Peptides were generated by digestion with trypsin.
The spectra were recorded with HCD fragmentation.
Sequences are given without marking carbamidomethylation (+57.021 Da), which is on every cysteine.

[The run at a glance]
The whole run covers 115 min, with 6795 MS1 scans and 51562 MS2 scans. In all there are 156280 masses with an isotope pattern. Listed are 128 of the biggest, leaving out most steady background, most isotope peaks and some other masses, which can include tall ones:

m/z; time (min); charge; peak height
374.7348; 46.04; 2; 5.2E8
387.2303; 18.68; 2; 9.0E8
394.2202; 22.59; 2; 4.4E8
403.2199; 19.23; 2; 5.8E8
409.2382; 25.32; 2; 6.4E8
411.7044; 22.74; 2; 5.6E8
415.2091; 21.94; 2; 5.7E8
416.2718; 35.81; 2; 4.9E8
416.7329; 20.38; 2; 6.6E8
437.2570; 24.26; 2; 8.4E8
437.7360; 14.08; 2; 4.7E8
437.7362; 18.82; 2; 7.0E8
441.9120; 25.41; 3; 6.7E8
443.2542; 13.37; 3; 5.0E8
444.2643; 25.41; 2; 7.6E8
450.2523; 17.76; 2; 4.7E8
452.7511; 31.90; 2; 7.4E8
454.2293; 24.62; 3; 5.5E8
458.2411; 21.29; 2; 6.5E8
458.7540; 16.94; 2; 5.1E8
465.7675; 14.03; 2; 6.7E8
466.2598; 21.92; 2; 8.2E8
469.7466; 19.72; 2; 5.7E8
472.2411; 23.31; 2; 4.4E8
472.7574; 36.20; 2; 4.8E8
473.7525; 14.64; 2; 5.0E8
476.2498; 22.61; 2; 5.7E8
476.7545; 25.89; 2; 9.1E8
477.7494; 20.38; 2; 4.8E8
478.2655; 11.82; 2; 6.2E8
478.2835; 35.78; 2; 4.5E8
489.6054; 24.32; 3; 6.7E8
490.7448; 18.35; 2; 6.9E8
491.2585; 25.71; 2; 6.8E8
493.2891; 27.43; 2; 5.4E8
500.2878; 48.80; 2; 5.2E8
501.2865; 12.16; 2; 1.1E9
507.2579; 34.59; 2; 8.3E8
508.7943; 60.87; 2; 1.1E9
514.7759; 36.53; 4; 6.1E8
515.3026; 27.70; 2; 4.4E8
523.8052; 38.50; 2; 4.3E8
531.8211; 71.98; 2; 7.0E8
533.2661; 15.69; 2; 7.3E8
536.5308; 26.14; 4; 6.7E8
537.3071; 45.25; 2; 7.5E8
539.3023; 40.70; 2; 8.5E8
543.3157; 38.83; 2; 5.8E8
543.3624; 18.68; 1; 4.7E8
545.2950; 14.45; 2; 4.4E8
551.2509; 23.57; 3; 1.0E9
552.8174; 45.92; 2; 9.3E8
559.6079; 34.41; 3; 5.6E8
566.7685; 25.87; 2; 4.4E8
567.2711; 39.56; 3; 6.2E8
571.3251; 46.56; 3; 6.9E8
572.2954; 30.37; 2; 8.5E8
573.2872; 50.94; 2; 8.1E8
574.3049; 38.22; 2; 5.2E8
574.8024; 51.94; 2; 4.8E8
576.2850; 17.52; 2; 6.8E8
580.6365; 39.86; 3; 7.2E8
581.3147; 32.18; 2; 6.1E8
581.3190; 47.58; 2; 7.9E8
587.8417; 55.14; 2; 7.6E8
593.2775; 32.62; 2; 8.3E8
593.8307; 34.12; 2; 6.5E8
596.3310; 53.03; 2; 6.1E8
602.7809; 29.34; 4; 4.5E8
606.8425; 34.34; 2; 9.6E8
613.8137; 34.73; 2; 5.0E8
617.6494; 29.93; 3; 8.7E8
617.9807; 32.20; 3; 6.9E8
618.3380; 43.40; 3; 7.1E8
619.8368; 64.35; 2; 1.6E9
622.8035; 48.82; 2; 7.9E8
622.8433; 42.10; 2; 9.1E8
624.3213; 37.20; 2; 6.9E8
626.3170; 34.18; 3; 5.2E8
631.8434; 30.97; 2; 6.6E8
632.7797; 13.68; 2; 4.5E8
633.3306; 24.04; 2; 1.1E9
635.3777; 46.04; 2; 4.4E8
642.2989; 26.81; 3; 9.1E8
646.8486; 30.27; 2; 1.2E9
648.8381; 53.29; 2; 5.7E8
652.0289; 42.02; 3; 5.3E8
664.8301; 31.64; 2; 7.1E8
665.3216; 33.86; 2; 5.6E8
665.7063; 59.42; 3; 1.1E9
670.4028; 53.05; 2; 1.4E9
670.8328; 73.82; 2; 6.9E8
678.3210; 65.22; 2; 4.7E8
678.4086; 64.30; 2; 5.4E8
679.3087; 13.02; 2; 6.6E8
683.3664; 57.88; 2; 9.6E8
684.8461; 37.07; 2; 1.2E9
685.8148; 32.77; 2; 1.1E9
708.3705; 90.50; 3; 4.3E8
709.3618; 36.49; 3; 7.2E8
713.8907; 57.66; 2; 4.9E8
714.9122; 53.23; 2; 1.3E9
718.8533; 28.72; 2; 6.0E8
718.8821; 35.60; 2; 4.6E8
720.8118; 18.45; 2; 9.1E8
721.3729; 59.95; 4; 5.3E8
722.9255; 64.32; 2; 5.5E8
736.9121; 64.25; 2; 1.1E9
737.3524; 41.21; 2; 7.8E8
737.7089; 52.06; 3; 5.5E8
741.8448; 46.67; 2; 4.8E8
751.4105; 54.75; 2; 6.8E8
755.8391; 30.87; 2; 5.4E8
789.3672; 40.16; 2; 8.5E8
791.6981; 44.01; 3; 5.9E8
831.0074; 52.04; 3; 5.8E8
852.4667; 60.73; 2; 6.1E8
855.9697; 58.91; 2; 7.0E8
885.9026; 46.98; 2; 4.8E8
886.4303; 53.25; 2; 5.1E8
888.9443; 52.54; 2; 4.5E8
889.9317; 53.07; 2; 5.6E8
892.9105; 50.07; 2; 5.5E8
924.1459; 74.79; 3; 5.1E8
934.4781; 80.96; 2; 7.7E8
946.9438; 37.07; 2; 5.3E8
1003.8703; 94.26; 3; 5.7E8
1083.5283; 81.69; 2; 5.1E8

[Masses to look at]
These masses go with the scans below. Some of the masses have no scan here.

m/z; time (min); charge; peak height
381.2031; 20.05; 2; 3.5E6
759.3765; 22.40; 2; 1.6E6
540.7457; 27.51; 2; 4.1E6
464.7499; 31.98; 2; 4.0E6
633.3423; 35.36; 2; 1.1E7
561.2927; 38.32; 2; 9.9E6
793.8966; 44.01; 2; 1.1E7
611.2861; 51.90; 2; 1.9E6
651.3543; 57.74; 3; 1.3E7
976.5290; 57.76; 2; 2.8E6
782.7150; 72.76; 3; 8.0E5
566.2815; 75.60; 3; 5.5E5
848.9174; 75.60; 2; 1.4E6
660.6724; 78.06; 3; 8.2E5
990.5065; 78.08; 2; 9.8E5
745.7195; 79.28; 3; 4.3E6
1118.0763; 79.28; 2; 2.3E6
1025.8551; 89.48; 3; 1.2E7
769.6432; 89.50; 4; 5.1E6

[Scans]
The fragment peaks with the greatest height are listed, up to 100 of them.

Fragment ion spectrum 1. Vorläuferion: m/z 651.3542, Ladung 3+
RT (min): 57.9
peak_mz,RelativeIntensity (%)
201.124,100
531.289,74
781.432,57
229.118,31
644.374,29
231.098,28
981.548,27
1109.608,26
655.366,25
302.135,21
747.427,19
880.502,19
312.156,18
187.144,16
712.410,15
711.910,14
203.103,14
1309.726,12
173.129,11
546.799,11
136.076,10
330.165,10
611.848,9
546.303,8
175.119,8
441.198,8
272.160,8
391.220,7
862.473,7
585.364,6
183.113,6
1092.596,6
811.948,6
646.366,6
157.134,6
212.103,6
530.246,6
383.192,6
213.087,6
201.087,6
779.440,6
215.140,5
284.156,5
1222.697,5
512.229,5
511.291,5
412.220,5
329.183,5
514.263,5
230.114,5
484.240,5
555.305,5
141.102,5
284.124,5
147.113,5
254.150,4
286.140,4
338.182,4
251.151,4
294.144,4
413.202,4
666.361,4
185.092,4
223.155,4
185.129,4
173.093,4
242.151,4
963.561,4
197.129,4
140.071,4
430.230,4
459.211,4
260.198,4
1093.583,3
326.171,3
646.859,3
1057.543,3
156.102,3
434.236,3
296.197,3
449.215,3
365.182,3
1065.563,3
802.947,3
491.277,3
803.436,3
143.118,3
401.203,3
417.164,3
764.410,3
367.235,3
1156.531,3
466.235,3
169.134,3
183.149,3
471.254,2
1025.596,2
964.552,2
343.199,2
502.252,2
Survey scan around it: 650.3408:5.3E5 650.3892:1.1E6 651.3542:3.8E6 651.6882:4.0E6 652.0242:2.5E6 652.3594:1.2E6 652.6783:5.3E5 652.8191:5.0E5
Suggested sequence: DLTEAISIQTVHLPATSR (0.99)
What each peak is:
- 157.134: internal-AI-28
- 173.093: internal-AT
- 175.119: y1
- 185.129: internal-AI
- 187.144: internal-LT-28
- 197.129: internal-LT-18
- 201.087: internal-EA
- 201.124: a2
- 203.103: internal-TE-28
- 212.103: internal-QT-18
- 213.087: internal-TE-18
- 215.140: internal-LT
- 223.155: internal-HL-28
- 229.118: b2
- 230.114: internal-QT
- 231.098: internal-TE
- 242.151: internal-IQ
- 251.151: internal-HL
- 254.150: internal-AIS-18
- 272.160: internal-AIS
- 284.124: internal-TEA-18
- 302.135: internal-TEA
- 312.156: b3-18
- 329.183: internal-SIQ
- 330.165: b3
- 338.182: internal-TVH
- 343.199: internal-IQT
- 391.220: y7^2
- 401.203: internal-EAIS
- 430.230: internal-SIQT
- 434.236: y4
- 441.198: b4-18
- 459.211: b4
- 491.277: y9^2
- 502.252: a5
- 514.263: y5-17
- 530.246: b5
- 531.289: y5
- 546.303: y10-18^2
- 546.799: y10-17^2
- 555.305: y10^2
- 611.848: y11^2
- 644.374: y6
- 646.366: y12-18^2
- 655.366: y12^2
- 711.910: y13^2
- 712.410: y13^2 isotope
- 747.427: y14^2
- 764.410: y7-17
- 781.432: y7
- 802.947: y15-18^2
- 803.436: y15-17^2
- 811.948: y15^2
- 862.473: y16^2
- 880.502: y8
- 981.548: y9
- 1109.608: y10
- 1222.697: y11
- 1309.726: y12

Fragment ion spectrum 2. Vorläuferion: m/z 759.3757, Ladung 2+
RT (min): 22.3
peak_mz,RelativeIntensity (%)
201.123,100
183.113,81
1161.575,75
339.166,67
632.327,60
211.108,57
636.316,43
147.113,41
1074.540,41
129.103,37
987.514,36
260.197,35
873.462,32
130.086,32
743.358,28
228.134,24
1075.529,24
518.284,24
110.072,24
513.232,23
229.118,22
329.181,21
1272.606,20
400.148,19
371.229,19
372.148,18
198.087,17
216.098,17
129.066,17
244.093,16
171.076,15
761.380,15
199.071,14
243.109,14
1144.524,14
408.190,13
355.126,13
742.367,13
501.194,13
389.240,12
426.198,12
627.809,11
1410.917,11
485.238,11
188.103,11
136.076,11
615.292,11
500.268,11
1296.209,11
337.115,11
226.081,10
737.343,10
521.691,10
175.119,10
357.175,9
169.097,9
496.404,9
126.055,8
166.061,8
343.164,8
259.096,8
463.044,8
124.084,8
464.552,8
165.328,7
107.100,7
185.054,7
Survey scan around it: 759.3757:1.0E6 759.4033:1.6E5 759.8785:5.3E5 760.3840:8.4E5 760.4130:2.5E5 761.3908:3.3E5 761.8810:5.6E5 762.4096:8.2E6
Suggested sequence: EVQSSNLQNEELK (0.99)
What each peak is:
- 129.103: y1-18
- 130.086: y1-17
- 147.113: y1
- 188.103: internal-QS-28
- 198.087: internal-QS-18
- 201.123: a2
- 211.108: b2-18
- 216.098: internal-QS
- 226.081: internal-NE-18
- 228.134: internal-VQ
- 229.118: b2
- 243.109: internal-QN
- 244.093: internal-NE
- 260.197: y2
- 329.181: a3
- 339.166: b3-18
- 357.175: b3
- 371.229: y3-18
- 372.148: internal-QNE
- 389.240: y3
- 426.198: b4-18
- 485.238: internal-LQNE
- 500.268: y4-18
- 501.194: internal-QNEE
- 513.232: b5-18
- 518.284: y4
- 615.292: y5-17
- 632.327: y5
- 636.316: y11-18^2
- 742.367: y6-18
- 743.358: y6-17
- 873.462: y7
- 987.514: y8
- 1074.540: y9
- 1161.575: y10
- 1272.606: y11-17

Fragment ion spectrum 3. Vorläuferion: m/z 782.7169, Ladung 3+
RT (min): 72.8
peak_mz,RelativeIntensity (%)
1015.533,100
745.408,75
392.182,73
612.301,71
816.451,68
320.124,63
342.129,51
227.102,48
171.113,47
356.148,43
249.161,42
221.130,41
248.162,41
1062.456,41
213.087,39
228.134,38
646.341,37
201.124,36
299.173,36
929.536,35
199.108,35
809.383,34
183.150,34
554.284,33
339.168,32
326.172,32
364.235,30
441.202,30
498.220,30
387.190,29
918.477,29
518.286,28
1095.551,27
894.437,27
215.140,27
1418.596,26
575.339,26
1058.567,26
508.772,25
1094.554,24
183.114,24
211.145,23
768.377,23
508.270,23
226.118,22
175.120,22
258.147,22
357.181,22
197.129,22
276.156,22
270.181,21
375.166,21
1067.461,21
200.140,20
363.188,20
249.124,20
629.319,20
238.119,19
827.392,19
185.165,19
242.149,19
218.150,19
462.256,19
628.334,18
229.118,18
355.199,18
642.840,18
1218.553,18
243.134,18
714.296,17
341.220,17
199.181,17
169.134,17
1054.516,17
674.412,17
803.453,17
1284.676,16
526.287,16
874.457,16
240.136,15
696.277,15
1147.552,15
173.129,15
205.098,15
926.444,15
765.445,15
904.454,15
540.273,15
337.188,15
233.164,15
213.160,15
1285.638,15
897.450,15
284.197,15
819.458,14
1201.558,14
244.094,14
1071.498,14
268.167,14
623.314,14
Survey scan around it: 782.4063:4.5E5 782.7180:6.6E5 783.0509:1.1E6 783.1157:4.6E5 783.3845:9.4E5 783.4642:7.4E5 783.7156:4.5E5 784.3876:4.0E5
Suggested sequence: FGDMPQGTLDPEELAVQIEEK (0.90)
What each peak is:
- 205.098: b2
- 258.147: y2-18
- 276.156: y2
- 284.197: internal-LAV
- 299.173: internal-AVQ
- 320.124: b3
- 326.172: internal-LDP
- 341.220: internal-VQI
- 342.129: internal-DPE
- 356.148: internal-PEE
- 387.190: y3-18
- 518.286: y4
- 612.301: internal-PQGTLD
- 628.334: y5-18
- 629.319: y5-17
- 642.840: y11^2
- 646.341: y5
- 745.408: y6
- 816.451: y7
- 929.536: y8
- 1058.567: y9
- 1062.456: b10
- 1071.498: y19^2
- 1284.676: y11

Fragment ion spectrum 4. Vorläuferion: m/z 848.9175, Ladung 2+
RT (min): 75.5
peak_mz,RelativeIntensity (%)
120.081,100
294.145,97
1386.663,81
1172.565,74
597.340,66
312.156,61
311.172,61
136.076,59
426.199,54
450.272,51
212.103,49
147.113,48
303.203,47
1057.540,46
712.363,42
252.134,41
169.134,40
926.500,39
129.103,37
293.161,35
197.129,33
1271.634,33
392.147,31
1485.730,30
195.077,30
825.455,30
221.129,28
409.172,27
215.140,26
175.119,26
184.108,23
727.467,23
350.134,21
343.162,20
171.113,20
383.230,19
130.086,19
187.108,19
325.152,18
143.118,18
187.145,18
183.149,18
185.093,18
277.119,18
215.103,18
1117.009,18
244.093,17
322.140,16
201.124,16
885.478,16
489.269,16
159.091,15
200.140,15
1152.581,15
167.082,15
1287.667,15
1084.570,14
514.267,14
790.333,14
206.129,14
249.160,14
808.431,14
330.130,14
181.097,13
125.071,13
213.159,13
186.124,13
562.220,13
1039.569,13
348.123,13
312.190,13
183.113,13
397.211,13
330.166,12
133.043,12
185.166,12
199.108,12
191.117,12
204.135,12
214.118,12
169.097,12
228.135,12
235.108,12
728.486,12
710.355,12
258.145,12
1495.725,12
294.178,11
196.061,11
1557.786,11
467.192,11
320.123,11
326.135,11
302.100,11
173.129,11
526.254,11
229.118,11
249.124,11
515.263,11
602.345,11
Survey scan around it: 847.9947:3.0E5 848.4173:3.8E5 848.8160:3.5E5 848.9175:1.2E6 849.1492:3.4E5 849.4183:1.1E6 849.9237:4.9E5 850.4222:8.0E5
Suggested sequence: NPVDVDMTIDFFGVK (0.99)
What each peak is:
- 120.081: F immonium
- 129.103: y1-18
- 130.086: y1-17
- 147.113: y1
- 169.134: internal-PV-28
- 184.108: a2
- 187.108: internal-VD-28
- 187.145: internal-TI-28
- 195.077: b2-17
- 197.129: internal-PV
- 201.124: internal-ID-28
- 212.103: b2
- 215.103: internal-VD
- 215.140: internal-TI
- 229.118: internal-ID
- 293.161: b3-18
- 294.145: b3-17
- 303.203: y3
- 311.172: b3
- 312.156: internal-PVD
- 330.130: internal-DVD
- 330.166: internal-TID
- 348.123: internal-DMT
- 409.172: b4-17
- 426.199: b4
- 450.272: y4
- 467.192: internal-DFFG
- 526.254: internal-PVDVD
- 597.340: y5
- 712.363: y6
- 808.431: y7-17
- 825.455: y7
- 926.500: y8
- 1057.540: y9
- 1172.565: y10
- 1271.634: y11
- 1386.663: y12
- 1485.730: y13

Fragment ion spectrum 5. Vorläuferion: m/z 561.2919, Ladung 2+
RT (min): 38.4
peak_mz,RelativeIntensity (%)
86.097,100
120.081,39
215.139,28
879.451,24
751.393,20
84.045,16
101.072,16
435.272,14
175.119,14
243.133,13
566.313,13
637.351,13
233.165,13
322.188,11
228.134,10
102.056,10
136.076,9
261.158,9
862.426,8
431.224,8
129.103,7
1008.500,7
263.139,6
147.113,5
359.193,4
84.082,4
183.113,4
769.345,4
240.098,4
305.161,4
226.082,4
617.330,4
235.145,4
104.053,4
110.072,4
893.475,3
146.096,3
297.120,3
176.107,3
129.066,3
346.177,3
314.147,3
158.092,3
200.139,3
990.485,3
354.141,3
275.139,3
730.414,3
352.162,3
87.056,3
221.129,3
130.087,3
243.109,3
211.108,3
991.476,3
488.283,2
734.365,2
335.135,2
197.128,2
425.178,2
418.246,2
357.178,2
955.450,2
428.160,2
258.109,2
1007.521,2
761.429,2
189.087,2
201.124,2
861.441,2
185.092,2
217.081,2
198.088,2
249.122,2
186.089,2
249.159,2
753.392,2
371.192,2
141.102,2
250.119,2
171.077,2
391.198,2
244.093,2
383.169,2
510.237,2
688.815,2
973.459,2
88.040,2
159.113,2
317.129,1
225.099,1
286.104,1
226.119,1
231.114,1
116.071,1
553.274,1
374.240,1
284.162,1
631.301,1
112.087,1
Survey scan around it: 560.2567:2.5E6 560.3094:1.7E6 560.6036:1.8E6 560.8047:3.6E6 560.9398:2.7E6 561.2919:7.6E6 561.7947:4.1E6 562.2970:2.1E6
Suggested sequence: LEQNAMLFR (0.99)
What each peak is:
- 84.045: E-18 immonium
- 86.097: L/I immonium
- 87.056: N immonium
- 101.072: Q immonium
- 102.056: E immonium
- 104.053: M immonium
- 112.087: R-17 immonium
- 120.081: F immonium
- 158.092: y1-17
- 175.119: y1
- 186.089: internal-NA
- 215.139: a2
- 233.165: internal-LF-28
- 240.098: internal-EQ-18
- 243.109: internal-QN
- 243.133: b2
- 258.109: internal-EQ
- 261.158: internal-LF
- 305.161: y2-17
- 314.147: internal-QNA
- 317.129: internal-NAM
- 322.188: y2
- 371.192: b3
- 418.246: y3-17
- 435.272: y3
- 566.313: y4
- 637.351: y5
- 734.365: y6-17
- 751.393: y6
- 862.426: y7-17
- 879.451: y7
- 990.485: y8-18
- 991.476: y8-17
- 1008.500: y8

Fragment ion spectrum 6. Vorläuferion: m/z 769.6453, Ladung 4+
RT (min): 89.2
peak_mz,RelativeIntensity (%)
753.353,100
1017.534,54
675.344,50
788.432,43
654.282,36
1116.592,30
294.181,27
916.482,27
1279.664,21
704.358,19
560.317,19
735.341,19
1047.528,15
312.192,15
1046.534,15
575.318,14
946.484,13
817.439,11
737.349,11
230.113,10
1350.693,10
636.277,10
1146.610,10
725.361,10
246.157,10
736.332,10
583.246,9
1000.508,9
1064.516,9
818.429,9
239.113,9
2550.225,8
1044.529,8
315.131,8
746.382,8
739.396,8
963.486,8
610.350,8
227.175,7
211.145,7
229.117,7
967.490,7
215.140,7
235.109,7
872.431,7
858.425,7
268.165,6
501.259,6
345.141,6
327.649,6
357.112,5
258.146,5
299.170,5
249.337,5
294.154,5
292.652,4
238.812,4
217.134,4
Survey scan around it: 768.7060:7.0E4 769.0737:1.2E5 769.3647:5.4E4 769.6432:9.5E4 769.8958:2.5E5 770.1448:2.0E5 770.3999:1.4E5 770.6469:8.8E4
Suggested sequence: THTQDAVPLTLGQEFSAYVTQLDNSIAR (0.99)
What each peak is:
- 211.145: internal-PL
- 215.140: internal-LT
- 229.117: internal-LD
- 230.113: internal-TQ
- 235.109: internal-FS
- 239.113: b2
- 246.157: y2
- 268.165: internal-AVP
- 294.181: internal-PLT-18
- 299.170: internal-LGQ
- 312.192: internal-PLT
- 315.131: internal-QDA
- 327.649: b6^2
- 345.141: internal-TQD
- 560.317: y5
- 583.246: b5
- 636.277: b6-18
- 654.282: b6
- 675.344: y6
- 725.361: a7
- 735.341: b7-18
- 736.332: b7-17
- 746.382: b14^2
- 753.353: b7
- 788.432: y7
- 916.482: y8
- 963.486: b9
- 1000.508: y9-17
- 1017.534: y9
- 1046.534: b10-18
- 1047.528: b10-17
- 1116.592: y10
- 1279.664: y11
- 1350.693: y12

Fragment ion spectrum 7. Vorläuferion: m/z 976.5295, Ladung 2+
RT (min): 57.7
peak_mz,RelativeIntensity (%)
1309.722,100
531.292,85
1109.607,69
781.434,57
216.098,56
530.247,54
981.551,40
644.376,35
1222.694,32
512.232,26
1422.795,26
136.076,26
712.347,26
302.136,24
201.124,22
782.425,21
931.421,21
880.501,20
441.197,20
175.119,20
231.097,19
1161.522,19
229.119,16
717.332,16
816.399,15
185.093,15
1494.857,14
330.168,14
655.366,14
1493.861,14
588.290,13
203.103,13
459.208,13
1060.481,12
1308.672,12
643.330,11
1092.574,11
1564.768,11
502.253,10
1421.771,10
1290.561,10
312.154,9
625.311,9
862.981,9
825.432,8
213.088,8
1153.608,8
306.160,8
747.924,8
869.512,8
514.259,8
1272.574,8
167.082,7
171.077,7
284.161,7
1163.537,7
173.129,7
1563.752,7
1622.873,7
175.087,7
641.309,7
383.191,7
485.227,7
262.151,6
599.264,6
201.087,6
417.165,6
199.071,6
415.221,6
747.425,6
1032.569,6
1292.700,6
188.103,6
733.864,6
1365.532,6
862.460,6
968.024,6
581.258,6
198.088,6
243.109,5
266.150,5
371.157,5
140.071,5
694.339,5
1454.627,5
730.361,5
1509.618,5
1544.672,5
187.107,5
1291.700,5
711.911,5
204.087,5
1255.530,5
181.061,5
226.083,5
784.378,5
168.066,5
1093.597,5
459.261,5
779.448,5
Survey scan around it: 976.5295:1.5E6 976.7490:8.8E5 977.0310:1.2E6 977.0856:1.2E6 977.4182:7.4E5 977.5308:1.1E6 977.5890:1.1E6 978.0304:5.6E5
Same neutral mass as scan 1, in a different charge state and at about the same time. The peaks in common include that scan's y9, y10, y11, y12, y12^2, y13^2, y14^2 and y16^2.
Suggested sequence: DLTEAISIQTVHLPATSR (0.99)
What each peak is:
- 175.119: y1
- 201.087: internal-EA
- 201.124: a2
- 203.103: internal-TE-28
- 213.088: internal-TE-18
- 229.119: b2
- 231.097: internal-TE
- 262.151: y2
- 302.136: internal-TEA
- 312.154: b3-18
- 330.168: b3
- 415.221: internal-LTEA
- 441.197: b4-18
- 459.208: b4
- 502.253: a5
- 512.232: b5-18
- 514.259: y5-17
- 530.247: b5
- 531.292: y5
- 625.311: b6-18
- 643.330: b6
- 644.376: y6
- 655.366: y12^2
- 711.911: y13^2
- 712.347: b7-18
- 730.361: b7
- 747.425: y14^2
- 747.924: y14^2 isotope
- 781.434: y7
- 825.432: b8-18
- 862.460: y16^2
- 880.501: y8
- 968.024: prec-17^2
- 981.551: y9
- 1092.574: y10-17
- 1109.607: y10
- 1153.608: b11-18
- 1222.694: y11
- 1291.700: y12-18
- 1292.700: y12-17
- 1308.672: b12
- 1309.722: y12
- 1421.771: b13
- 1422.795: y13
- 1493.861: y14
- 1494.857: y14 isotope
- 1622.873: y15

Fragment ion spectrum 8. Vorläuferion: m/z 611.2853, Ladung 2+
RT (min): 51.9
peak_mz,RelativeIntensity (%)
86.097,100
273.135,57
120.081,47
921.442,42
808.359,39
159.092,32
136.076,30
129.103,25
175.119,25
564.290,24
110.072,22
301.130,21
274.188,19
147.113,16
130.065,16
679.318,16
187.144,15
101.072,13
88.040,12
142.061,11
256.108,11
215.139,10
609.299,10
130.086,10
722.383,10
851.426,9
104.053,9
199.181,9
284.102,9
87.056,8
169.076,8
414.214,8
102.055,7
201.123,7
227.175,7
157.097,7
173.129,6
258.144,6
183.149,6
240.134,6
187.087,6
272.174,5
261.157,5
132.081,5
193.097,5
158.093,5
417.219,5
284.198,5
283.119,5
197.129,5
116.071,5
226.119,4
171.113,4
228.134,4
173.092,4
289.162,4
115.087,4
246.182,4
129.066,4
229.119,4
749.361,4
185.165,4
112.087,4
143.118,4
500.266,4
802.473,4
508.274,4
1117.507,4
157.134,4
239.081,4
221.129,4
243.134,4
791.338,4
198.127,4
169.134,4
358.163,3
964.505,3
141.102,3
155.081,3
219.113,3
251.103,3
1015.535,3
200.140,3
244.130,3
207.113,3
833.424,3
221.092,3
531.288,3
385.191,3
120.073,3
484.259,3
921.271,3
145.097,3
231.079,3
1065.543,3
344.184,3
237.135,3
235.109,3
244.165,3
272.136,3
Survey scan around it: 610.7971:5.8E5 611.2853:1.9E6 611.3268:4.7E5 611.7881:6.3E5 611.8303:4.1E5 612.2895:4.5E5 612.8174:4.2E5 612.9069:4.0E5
Suggested sequence: NWIEDFQNR (0.99)
What each peak is:
- 86.097: L/I immonium
- 87.056: a1
- 88.040: D immonium
- 101.072: Q immonium
- 102.055: E immonium
- 112.087: R-17 immonium
- 120.081: F immonium
- 158.093: y1-17
- 159.092: W immonium
- 175.119: y1
- 215.139: internal-IE-28
- 243.134: internal-IE
- 272.136: y2-17
- 273.135: a2
- 283.119: b2-18
- 284.102: b2-17
- 289.162: y2
- 301.130: b2
- 358.163: internal-IED
- 414.214: b3
- 417.219: y3
- 564.290: y4
- 679.318: y5
- 791.338: y6-17
- 808.359: y6
- 921.442: y7

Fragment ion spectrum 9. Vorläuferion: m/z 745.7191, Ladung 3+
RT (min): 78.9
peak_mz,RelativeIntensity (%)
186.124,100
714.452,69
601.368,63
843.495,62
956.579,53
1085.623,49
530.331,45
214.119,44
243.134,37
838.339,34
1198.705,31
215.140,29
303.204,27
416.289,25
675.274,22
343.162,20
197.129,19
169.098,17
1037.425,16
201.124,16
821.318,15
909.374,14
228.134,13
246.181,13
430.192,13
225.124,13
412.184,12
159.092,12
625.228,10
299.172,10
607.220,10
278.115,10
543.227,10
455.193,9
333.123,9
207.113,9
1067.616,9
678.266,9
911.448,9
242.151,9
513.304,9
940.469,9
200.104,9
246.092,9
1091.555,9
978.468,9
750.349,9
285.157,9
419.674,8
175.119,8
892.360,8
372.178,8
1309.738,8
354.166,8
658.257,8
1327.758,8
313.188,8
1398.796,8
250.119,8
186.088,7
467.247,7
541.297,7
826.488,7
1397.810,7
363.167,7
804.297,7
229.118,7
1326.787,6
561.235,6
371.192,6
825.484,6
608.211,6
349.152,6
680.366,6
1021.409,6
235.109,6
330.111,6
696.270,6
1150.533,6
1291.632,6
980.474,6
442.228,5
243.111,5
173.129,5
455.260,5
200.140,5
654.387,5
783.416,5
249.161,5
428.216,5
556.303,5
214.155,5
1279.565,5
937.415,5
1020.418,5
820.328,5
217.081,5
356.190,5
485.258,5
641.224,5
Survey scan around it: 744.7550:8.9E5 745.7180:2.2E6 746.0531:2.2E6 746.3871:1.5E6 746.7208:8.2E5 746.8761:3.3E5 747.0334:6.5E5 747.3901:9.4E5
Suggested sequence: NVESMNYAQIELELANLGVK (0.99)
What each peak is:
- 186.088: internal-AN
- 186.124: a2
- 200.104: internal-AQ
- 200.140: internal-NL-28
- 201.124: internal-VE-28
- 207.113: internal-YA-28
- 214.119: b2
- 214.155: internal-QI-28
- 215.140: internal-IE-28
- 217.081: internal-ES
- 225.124: internal-IE-18
- 228.134: internal-NL
- 229.118: internal-VE
- 235.109: internal-YA
- 242.151: internal-QI
- 243.134: internal-IE
- 246.092: internal-MN
- 246.181: y2
- 250.119: internal-NY-28
- 278.115: internal-NY
- 285.157: internal-NLG
- 299.172: internal-LAN
- 303.204: y3
- 313.188: internal-AQI
- 333.123: internal-SMN
- 343.162: b3
- 349.152: internal-NYA
- 354.166: internal-ELE-18
- 363.167: internal-YAQ
- 371.192: internal-QIE
- 372.178: internal-ELE
- 412.184: b4-18
- 416.289: y4
- 428.216: internal-ELAN
- 430.192: b4
- 442.228: internal-AQIE
- 485.258: internal-IELE
- 513.304: y5-17
- 530.331: y5
- 543.227: b5-18
- 561.235: b5
- 601.368: y6
- 658.257: b6-17
- 675.274: b6
- 714.452: y7
- 820.328: b7-18
- 821.318: b7-17
- 825.484: y8-18
- 838.339: b7
- 843.495: y8
- 892.360: b8-17
- 909.374: b8
- 956.579: y9
- 1020.418: b9-17
- 1067.616: y10-18
- 1085.623: y10
- 1198.705: y11
- 1279.565: b11
- 1309.738: y12-17
- 1397.810: y13

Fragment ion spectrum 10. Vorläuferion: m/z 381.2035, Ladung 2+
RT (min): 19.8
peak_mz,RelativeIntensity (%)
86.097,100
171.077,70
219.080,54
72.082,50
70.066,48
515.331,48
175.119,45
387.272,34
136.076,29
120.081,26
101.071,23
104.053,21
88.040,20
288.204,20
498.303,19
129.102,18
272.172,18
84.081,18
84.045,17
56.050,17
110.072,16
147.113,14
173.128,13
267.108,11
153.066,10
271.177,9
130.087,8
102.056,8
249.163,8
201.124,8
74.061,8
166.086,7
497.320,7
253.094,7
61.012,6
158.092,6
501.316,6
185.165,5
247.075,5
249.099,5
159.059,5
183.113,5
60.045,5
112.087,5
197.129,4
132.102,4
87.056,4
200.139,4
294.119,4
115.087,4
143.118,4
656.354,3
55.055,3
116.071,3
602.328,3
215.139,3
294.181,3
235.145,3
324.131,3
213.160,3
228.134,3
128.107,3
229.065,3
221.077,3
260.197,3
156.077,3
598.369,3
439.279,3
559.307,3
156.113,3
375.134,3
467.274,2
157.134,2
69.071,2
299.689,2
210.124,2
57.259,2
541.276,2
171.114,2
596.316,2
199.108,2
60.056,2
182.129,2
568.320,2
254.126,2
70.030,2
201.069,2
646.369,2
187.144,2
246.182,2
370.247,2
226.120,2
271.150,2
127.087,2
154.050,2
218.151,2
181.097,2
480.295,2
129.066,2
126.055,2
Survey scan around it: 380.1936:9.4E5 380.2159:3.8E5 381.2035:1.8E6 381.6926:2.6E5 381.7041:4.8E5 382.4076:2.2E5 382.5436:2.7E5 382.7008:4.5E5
Suggested sequence: [Acetyl]-M[Oxidation]GGAVIR (0.35)
What each peak is:
- 72.082: V immonium
- 86.097: L/I immonium
- 101.071: internal-GA-28
- 104.053: M immonium
- 112.087: R-17 immonium
- 129.066: internal-GA
- 143.118: internal-AV-28
- 158.092: y1-17
- 171.114: internal-AV
- 175.119: y1
- 185.165: internal-VI-28
- 213.160: internal-VI
- 219.080: a2
- 228.134: internal-GAV
- 229.065: b2-18
- 247.075: b2
- 271.177: y2-17
- 288.204: y2
- 370.247: y3-17
- 375.134: b4
- 387.272: y3
- 498.303: y5-17
- 515.331: y5

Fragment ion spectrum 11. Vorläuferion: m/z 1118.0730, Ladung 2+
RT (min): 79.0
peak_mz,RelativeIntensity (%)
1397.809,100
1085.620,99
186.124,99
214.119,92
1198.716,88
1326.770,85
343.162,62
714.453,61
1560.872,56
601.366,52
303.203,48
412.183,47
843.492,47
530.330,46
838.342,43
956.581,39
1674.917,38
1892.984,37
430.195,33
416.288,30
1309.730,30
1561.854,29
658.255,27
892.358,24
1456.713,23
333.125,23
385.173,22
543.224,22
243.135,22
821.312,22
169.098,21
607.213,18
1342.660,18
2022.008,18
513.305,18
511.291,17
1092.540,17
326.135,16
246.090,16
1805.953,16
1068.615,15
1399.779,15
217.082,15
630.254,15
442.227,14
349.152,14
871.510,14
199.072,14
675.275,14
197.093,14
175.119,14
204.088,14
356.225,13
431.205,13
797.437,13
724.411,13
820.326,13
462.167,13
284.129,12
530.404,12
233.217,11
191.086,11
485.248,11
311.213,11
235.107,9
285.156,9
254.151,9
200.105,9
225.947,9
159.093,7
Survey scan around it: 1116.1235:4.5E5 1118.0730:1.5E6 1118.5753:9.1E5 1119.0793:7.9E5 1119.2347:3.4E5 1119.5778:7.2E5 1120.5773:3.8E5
The same neutral mass as scan 9, in a different charge state and at about the same time. Recurring here: that scan's y5, y6, y7, y8, y9, y10, y11 and y13.
Suggested sequence: NVESMNYAQIELELANLGVK (0.99)
What each peak is:
- 186.124: a2
- 197.093: b2-17
- 199.072: internal-ES-18
- 200.105: internal-AQ
- 214.119: b2
- 217.082: internal-ES
- 235.107: internal-YA
- 243.135: internal-IE
- 246.090: internal-MN
- 285.156: internal-NLG
- 303.203: y3
- 326.135: b3-17
- 333.125: internal-SMN
- 343.162: b3
- 349.152: internal-NYA
- 412.183: b4-18
- 416.288: y4
- 430.195: b4
- 462.167: internal-ESMN
- 513.305: y5-17
- 530.330: y5
- 543.224: b5-18
- 601.366: y6
- 658.255: b6-17
- 675.275: b6
- 714.453: y7
- 820.326: b7-18
- 821.312: b7-17
- 838.342: b7
- 843.492: y8
- 892.358: b8-17
- 956.581: y9
- 1085.620: y10
- 1198.716: y11
- 1309.730: y12-17
- 1326.770: y12
- 1397.809: y13
- 1560.872: y14
- 1674.917: y15
- 1805.953: y16
- 1892.984: y17
- 2022.008: y18

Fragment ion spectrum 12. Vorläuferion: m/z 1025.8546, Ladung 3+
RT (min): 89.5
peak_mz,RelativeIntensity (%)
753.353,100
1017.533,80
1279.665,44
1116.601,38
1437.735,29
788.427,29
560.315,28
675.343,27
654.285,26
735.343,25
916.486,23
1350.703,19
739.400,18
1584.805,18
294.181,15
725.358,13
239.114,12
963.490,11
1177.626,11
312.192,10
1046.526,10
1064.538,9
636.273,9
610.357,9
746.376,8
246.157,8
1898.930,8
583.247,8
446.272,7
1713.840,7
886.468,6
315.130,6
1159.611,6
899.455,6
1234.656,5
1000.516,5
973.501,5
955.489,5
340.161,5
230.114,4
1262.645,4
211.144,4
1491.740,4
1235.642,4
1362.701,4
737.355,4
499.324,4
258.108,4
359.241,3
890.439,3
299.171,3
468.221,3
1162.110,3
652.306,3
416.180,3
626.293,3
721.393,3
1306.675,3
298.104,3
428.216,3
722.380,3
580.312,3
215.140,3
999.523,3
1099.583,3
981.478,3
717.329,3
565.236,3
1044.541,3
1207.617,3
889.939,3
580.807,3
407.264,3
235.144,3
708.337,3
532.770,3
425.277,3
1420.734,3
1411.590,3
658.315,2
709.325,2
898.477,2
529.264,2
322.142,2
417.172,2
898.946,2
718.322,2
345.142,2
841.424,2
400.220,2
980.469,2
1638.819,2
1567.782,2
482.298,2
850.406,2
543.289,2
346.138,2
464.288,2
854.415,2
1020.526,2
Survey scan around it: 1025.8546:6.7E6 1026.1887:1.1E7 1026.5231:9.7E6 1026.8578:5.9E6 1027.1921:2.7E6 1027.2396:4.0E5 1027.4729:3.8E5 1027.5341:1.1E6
The same neutral mass as scan 6, in a different charge state and at about the same time. Recurring here: that scan's y5, y6, y7, y8, y9, y10, y11 and y12.
Suggested sequence: THTQDAVPLTLGQEFSAYVTQLDNSIAR (0.99)
What each peak is:
- 211.144: internal-PL
- 215.140: internal-LT
- 230.114: internal-TQ
- 239.114: b2
- 246.157: y2
- 258.108: internal-QE
- 294.181: internal-PLT-18
- 299.171: internal-LGQ
- 312.192: internal-PLT
- 315.130: internal-QDA
- 322.142: internal-SAY
- 340.161: b3
- 345.142: internal-TQD
- 359.241: y3
- 400.220: internal-TLGQ
- 416.180: internal-TQDA
- 425.277: internal-PLTL
- 428.216: internal-LGQE
- 446.272: y4
- 468.221: b4
- 482.298: internal-PLTLG
- 532.770: b10^2
- 543.289: y5-17
- 560.315: y5
- 565.236: b5-18
- 580.312: b11-18^2
- 580.807: b11-17^2
- 583.247: b5
- 610.357: internal-PLTLGQ
- 626.293: a6
- 636.273: b6-18
- 654.285: b6
- 658.315: y6-17
- 675.343: y6
- 725.358: a7
- 735.343: b7-18
- 746.376: b14^2
- 753.353: b7
- 788.427: y7
- 850.406: b8
- 854.415: b16-18^2
- 889.939: b17-18^2
- 890.439: b17-17^2
- 898.477: y8-18
- 898.946: b17^2
- 899.455: y8-17
- 916.486: y8
- 963.490: b9
- 980.469: b18^2
- 999.523: y9-18
- 1000.516: y9-17
- 1017.533: y9
- 1046.526: b10-18
- 1064.538: b10
- 1099.583: y10-17
- 1116.601: y10
- 1159.611: b11-18
- 1162.110: y21^2
- 1177.626: b11
- 1262.645: y11-17
- 1279.665: y11
- 1350.703: y12
- 1362.701: b13
- 1437.735: y13
- 1491.740: b14
- 1567.782: y14-17
- 1584.805: y14
- 1638.819: b15
- 1713.840: y15
- 1898.930: y17

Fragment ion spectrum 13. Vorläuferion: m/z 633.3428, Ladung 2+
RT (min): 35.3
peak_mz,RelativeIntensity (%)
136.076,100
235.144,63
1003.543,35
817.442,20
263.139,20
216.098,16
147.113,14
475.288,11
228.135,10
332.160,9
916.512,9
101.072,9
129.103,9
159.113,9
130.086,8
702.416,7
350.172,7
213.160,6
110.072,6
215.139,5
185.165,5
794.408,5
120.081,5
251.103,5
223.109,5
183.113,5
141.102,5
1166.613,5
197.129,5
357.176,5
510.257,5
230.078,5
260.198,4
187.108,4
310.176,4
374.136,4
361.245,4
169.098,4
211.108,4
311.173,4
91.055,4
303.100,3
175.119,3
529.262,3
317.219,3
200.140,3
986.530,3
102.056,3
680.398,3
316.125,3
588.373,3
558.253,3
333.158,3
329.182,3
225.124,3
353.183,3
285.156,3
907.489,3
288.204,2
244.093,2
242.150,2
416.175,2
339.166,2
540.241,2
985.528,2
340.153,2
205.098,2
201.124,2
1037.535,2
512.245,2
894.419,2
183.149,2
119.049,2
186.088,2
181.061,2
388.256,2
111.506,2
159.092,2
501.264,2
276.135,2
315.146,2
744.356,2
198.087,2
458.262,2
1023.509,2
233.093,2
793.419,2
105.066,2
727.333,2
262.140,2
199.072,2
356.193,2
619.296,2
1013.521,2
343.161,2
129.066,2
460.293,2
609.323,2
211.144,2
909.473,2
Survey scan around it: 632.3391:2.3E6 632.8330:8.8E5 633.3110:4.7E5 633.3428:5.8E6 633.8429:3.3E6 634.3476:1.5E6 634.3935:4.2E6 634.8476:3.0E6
Suggested sequence: VYSVDNINTIK (0.99)
What each peak is:
- 129.103: y1-18
- 130.086: y1-17
- 136.076: Y immonium
- 147.113: y1
- 159.113: internal-SV-28
- 169.098: internal-SV-18
- 187.108: internal-SV
- 197.129: internal-TI-18
- 198.087: internal-NT-18
- 200.140: internal-NI-28
- 215.139: internal-TI
- 216.098: internal-NT
- 223.109: internal-YS-28
- 228.135: internal-NI
- 230.078: internal-DN
- 233.093: internal-YS-18
- 235.144: a2
- 251.103: internal-YS
- 260.198: y2
- 263.139: b2
- 311.173: internal-INT-18
- 329.182: internal-INT
- 332.160: b3-18
- 343.161: internal-DNI
- 350.172: b3
- 361.245: y3
- 416.175: internal-SVDN
- 458.262: y4-17
- 475.288: y4
- 588.373: y5
- 702.416: y6
- 817.442: y7
- 916.512: y8
- 985.528: y9-18
- 1003.543: y9
- 1166.613: y10

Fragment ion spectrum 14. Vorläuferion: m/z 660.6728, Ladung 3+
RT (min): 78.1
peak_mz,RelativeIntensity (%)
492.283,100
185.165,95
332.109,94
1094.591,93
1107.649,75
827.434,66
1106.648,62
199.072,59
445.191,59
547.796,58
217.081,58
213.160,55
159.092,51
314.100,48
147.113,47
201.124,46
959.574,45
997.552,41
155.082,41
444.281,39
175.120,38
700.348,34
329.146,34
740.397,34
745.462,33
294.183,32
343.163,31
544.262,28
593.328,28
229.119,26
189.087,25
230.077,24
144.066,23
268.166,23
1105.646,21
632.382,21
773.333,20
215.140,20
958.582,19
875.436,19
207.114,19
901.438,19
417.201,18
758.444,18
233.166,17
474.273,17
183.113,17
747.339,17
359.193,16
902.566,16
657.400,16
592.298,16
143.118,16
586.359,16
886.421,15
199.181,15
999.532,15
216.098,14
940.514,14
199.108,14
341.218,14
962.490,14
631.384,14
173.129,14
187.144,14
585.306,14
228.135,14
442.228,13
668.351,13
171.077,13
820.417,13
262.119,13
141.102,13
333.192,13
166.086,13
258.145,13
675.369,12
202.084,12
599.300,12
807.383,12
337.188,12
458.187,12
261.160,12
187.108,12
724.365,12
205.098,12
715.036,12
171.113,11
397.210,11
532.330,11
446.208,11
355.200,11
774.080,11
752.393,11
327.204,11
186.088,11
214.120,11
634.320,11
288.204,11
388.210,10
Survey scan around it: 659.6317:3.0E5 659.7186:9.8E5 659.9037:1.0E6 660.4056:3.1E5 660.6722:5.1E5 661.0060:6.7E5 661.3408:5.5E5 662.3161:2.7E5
Suggested sequence: DTDLVNDLPGLSFTPTFK (0.99)
What each peak is:
- 147.113: y1
- 189.087: a2
- 199.072: b2-18
- 217.081: b2
- 258.145: internal-GLS
- 268.166: internal-LPG
- 294.183: y2
- 314.100: b3-18
- 327.204: internal-LVN
- 329.146: internal-VND
- 332.109: b3
- 343.163: internal-NDL
- 355.200: internal-PGLS
- 417.201: a4
- 442.228: internal-DLVN
- 445.191: b4
- 474.273: y4-18
- 492.283: y4
- 544.262: b5
- 547.796: y10^2
- 593.328: y5
- 740.397: y6
- 773.333: b7
- 827.434: y7
- 886.421: b8
- 940.514: y8
- 997.552: y9
- 1094.591: y10

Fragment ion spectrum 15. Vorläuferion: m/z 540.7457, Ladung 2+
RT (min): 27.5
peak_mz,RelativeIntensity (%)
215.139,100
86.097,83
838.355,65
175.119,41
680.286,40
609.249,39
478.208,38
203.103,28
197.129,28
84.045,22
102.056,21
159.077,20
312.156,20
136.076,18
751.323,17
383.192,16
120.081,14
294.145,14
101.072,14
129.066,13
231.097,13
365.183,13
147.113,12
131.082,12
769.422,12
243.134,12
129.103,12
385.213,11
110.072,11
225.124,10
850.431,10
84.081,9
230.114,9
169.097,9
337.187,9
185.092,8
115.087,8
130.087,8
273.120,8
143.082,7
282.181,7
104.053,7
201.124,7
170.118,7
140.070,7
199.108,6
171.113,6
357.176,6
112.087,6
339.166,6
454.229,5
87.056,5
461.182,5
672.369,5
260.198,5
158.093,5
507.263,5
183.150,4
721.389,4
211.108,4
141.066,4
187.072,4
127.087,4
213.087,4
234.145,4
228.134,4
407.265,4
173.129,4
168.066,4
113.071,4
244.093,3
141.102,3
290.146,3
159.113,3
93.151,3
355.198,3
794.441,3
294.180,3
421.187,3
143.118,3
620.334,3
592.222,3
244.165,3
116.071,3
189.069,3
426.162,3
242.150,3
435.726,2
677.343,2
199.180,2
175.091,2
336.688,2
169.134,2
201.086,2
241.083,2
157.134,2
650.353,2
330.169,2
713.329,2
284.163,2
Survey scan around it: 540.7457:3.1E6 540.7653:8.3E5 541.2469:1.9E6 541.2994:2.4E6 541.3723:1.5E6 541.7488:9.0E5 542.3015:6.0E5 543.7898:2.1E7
Suggested sequence: EISAAMGMDR (0.99)
What each peak is:
- 84.045: E-18 immonium
- 86.097: L/I immonium
- 102.056: a1
- 104.053: M immonium
- 112.087: R-17 immonium
- 115.087: internal-AA-28
- 131.082: internal-SA-28
- 141.066: internal-SA-18
- 143.082: internal-AA
- 158.093: y1-17
- 159.077: internal-SA
- 173.129: internal-IS-28
- 175.119: y1
- 189.069: internal-MG
- 201.124: internal-IS
- 215.139: a2
- 225.124: b2-18
- 230.114: internal-SAA
- 243.134: b2
- 273.120: y2-17
- 290.146: y2
- 312.156: b3-18
- 330.169: b3
- 383.192: b4-18
- 421.187: y3
- 454.229: b5-18
- 461.182: y4-17
- 478.208: y4
- 592.222: y5-17
- 609.249: y5
- 680.286: y6
- 751.323: y7
- 838.355: y8

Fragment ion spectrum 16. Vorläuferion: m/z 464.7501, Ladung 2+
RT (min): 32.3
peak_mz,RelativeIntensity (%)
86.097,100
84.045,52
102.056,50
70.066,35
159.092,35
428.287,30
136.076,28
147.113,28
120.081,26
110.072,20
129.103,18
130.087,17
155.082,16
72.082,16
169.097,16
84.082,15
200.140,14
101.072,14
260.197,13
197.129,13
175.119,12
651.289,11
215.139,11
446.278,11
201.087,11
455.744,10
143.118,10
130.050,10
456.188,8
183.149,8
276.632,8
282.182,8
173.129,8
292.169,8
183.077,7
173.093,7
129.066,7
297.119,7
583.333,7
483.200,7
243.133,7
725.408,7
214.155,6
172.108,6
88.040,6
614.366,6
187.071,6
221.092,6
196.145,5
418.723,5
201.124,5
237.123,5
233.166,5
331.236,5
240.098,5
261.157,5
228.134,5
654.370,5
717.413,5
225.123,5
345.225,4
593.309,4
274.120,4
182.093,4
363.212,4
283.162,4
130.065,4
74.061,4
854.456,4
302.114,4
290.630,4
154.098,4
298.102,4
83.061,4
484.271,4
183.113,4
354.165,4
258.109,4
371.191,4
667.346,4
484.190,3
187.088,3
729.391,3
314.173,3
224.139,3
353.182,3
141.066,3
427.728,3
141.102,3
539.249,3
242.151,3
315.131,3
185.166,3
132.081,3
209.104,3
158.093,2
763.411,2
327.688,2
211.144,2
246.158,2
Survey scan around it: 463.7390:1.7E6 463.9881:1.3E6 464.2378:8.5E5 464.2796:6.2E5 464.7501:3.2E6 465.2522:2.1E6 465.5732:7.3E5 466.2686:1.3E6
Suggested sequence: QADWPAIK (0.98)
What each peak is:
- 70.066: P immonium
- 84.045: Q-17 immonium
- 84.082: K-17 immonium
- 86.097: L/I immonium
- 88.040: D immonium
- 101.072: a1
- 129.103: y1-18
- 130.087: y1-17
- 147.113: y1
- 159.092: W immonium
- 172.108: a2
- 182.093: b2-18
- 183.077: b2-17
- 260.197: y2
- 282.182: internal-PAI
- 297.119: b3-18
- 298.102: b3-17
- 315.131: b3
- 331.236: y3
- 428.287: y4
- 455.744: prec-18^2
- 483.200: b4-18
- 614.366: y5
- 651.289: b6-18
- 729.391: y6

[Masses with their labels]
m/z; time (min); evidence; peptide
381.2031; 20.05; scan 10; [Acetyl]-M[Oxidation]GGAVIR (only a guess)
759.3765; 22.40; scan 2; EVQSSNLQNEELK
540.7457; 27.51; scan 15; EISAAMGMDR
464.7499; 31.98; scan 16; QADWPAIK
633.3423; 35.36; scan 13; VYSVDNINTIK
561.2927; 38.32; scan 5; LEQNAMLFR
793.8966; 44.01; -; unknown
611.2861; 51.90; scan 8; NWIEDFQNR
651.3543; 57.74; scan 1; DLTEAISIQTVHLPATSR
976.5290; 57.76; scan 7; DLTEAISIQTVHLPATSR
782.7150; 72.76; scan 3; FGDMPQGTLDPEELAVQIEEK
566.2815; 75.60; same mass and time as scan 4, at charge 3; NPVDVDMTIDFFGVK
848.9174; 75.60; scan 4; NPVDVDMTIDFFGVK
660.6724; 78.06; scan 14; DTDLVNDLPGLSFTPTFK
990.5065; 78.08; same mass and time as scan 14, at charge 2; DTDLVNDLPGLSFTPTFK
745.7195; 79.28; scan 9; NVESMNYAQIELELANLGVK
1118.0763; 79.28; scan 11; NVESMNYAQIELELANLGVK
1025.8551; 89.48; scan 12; THTQDAVPLTLGQEFSAYVTQLDNSIAR
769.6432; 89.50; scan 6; THTQDAVPLTLGQEFSAYVTQLDNSIAR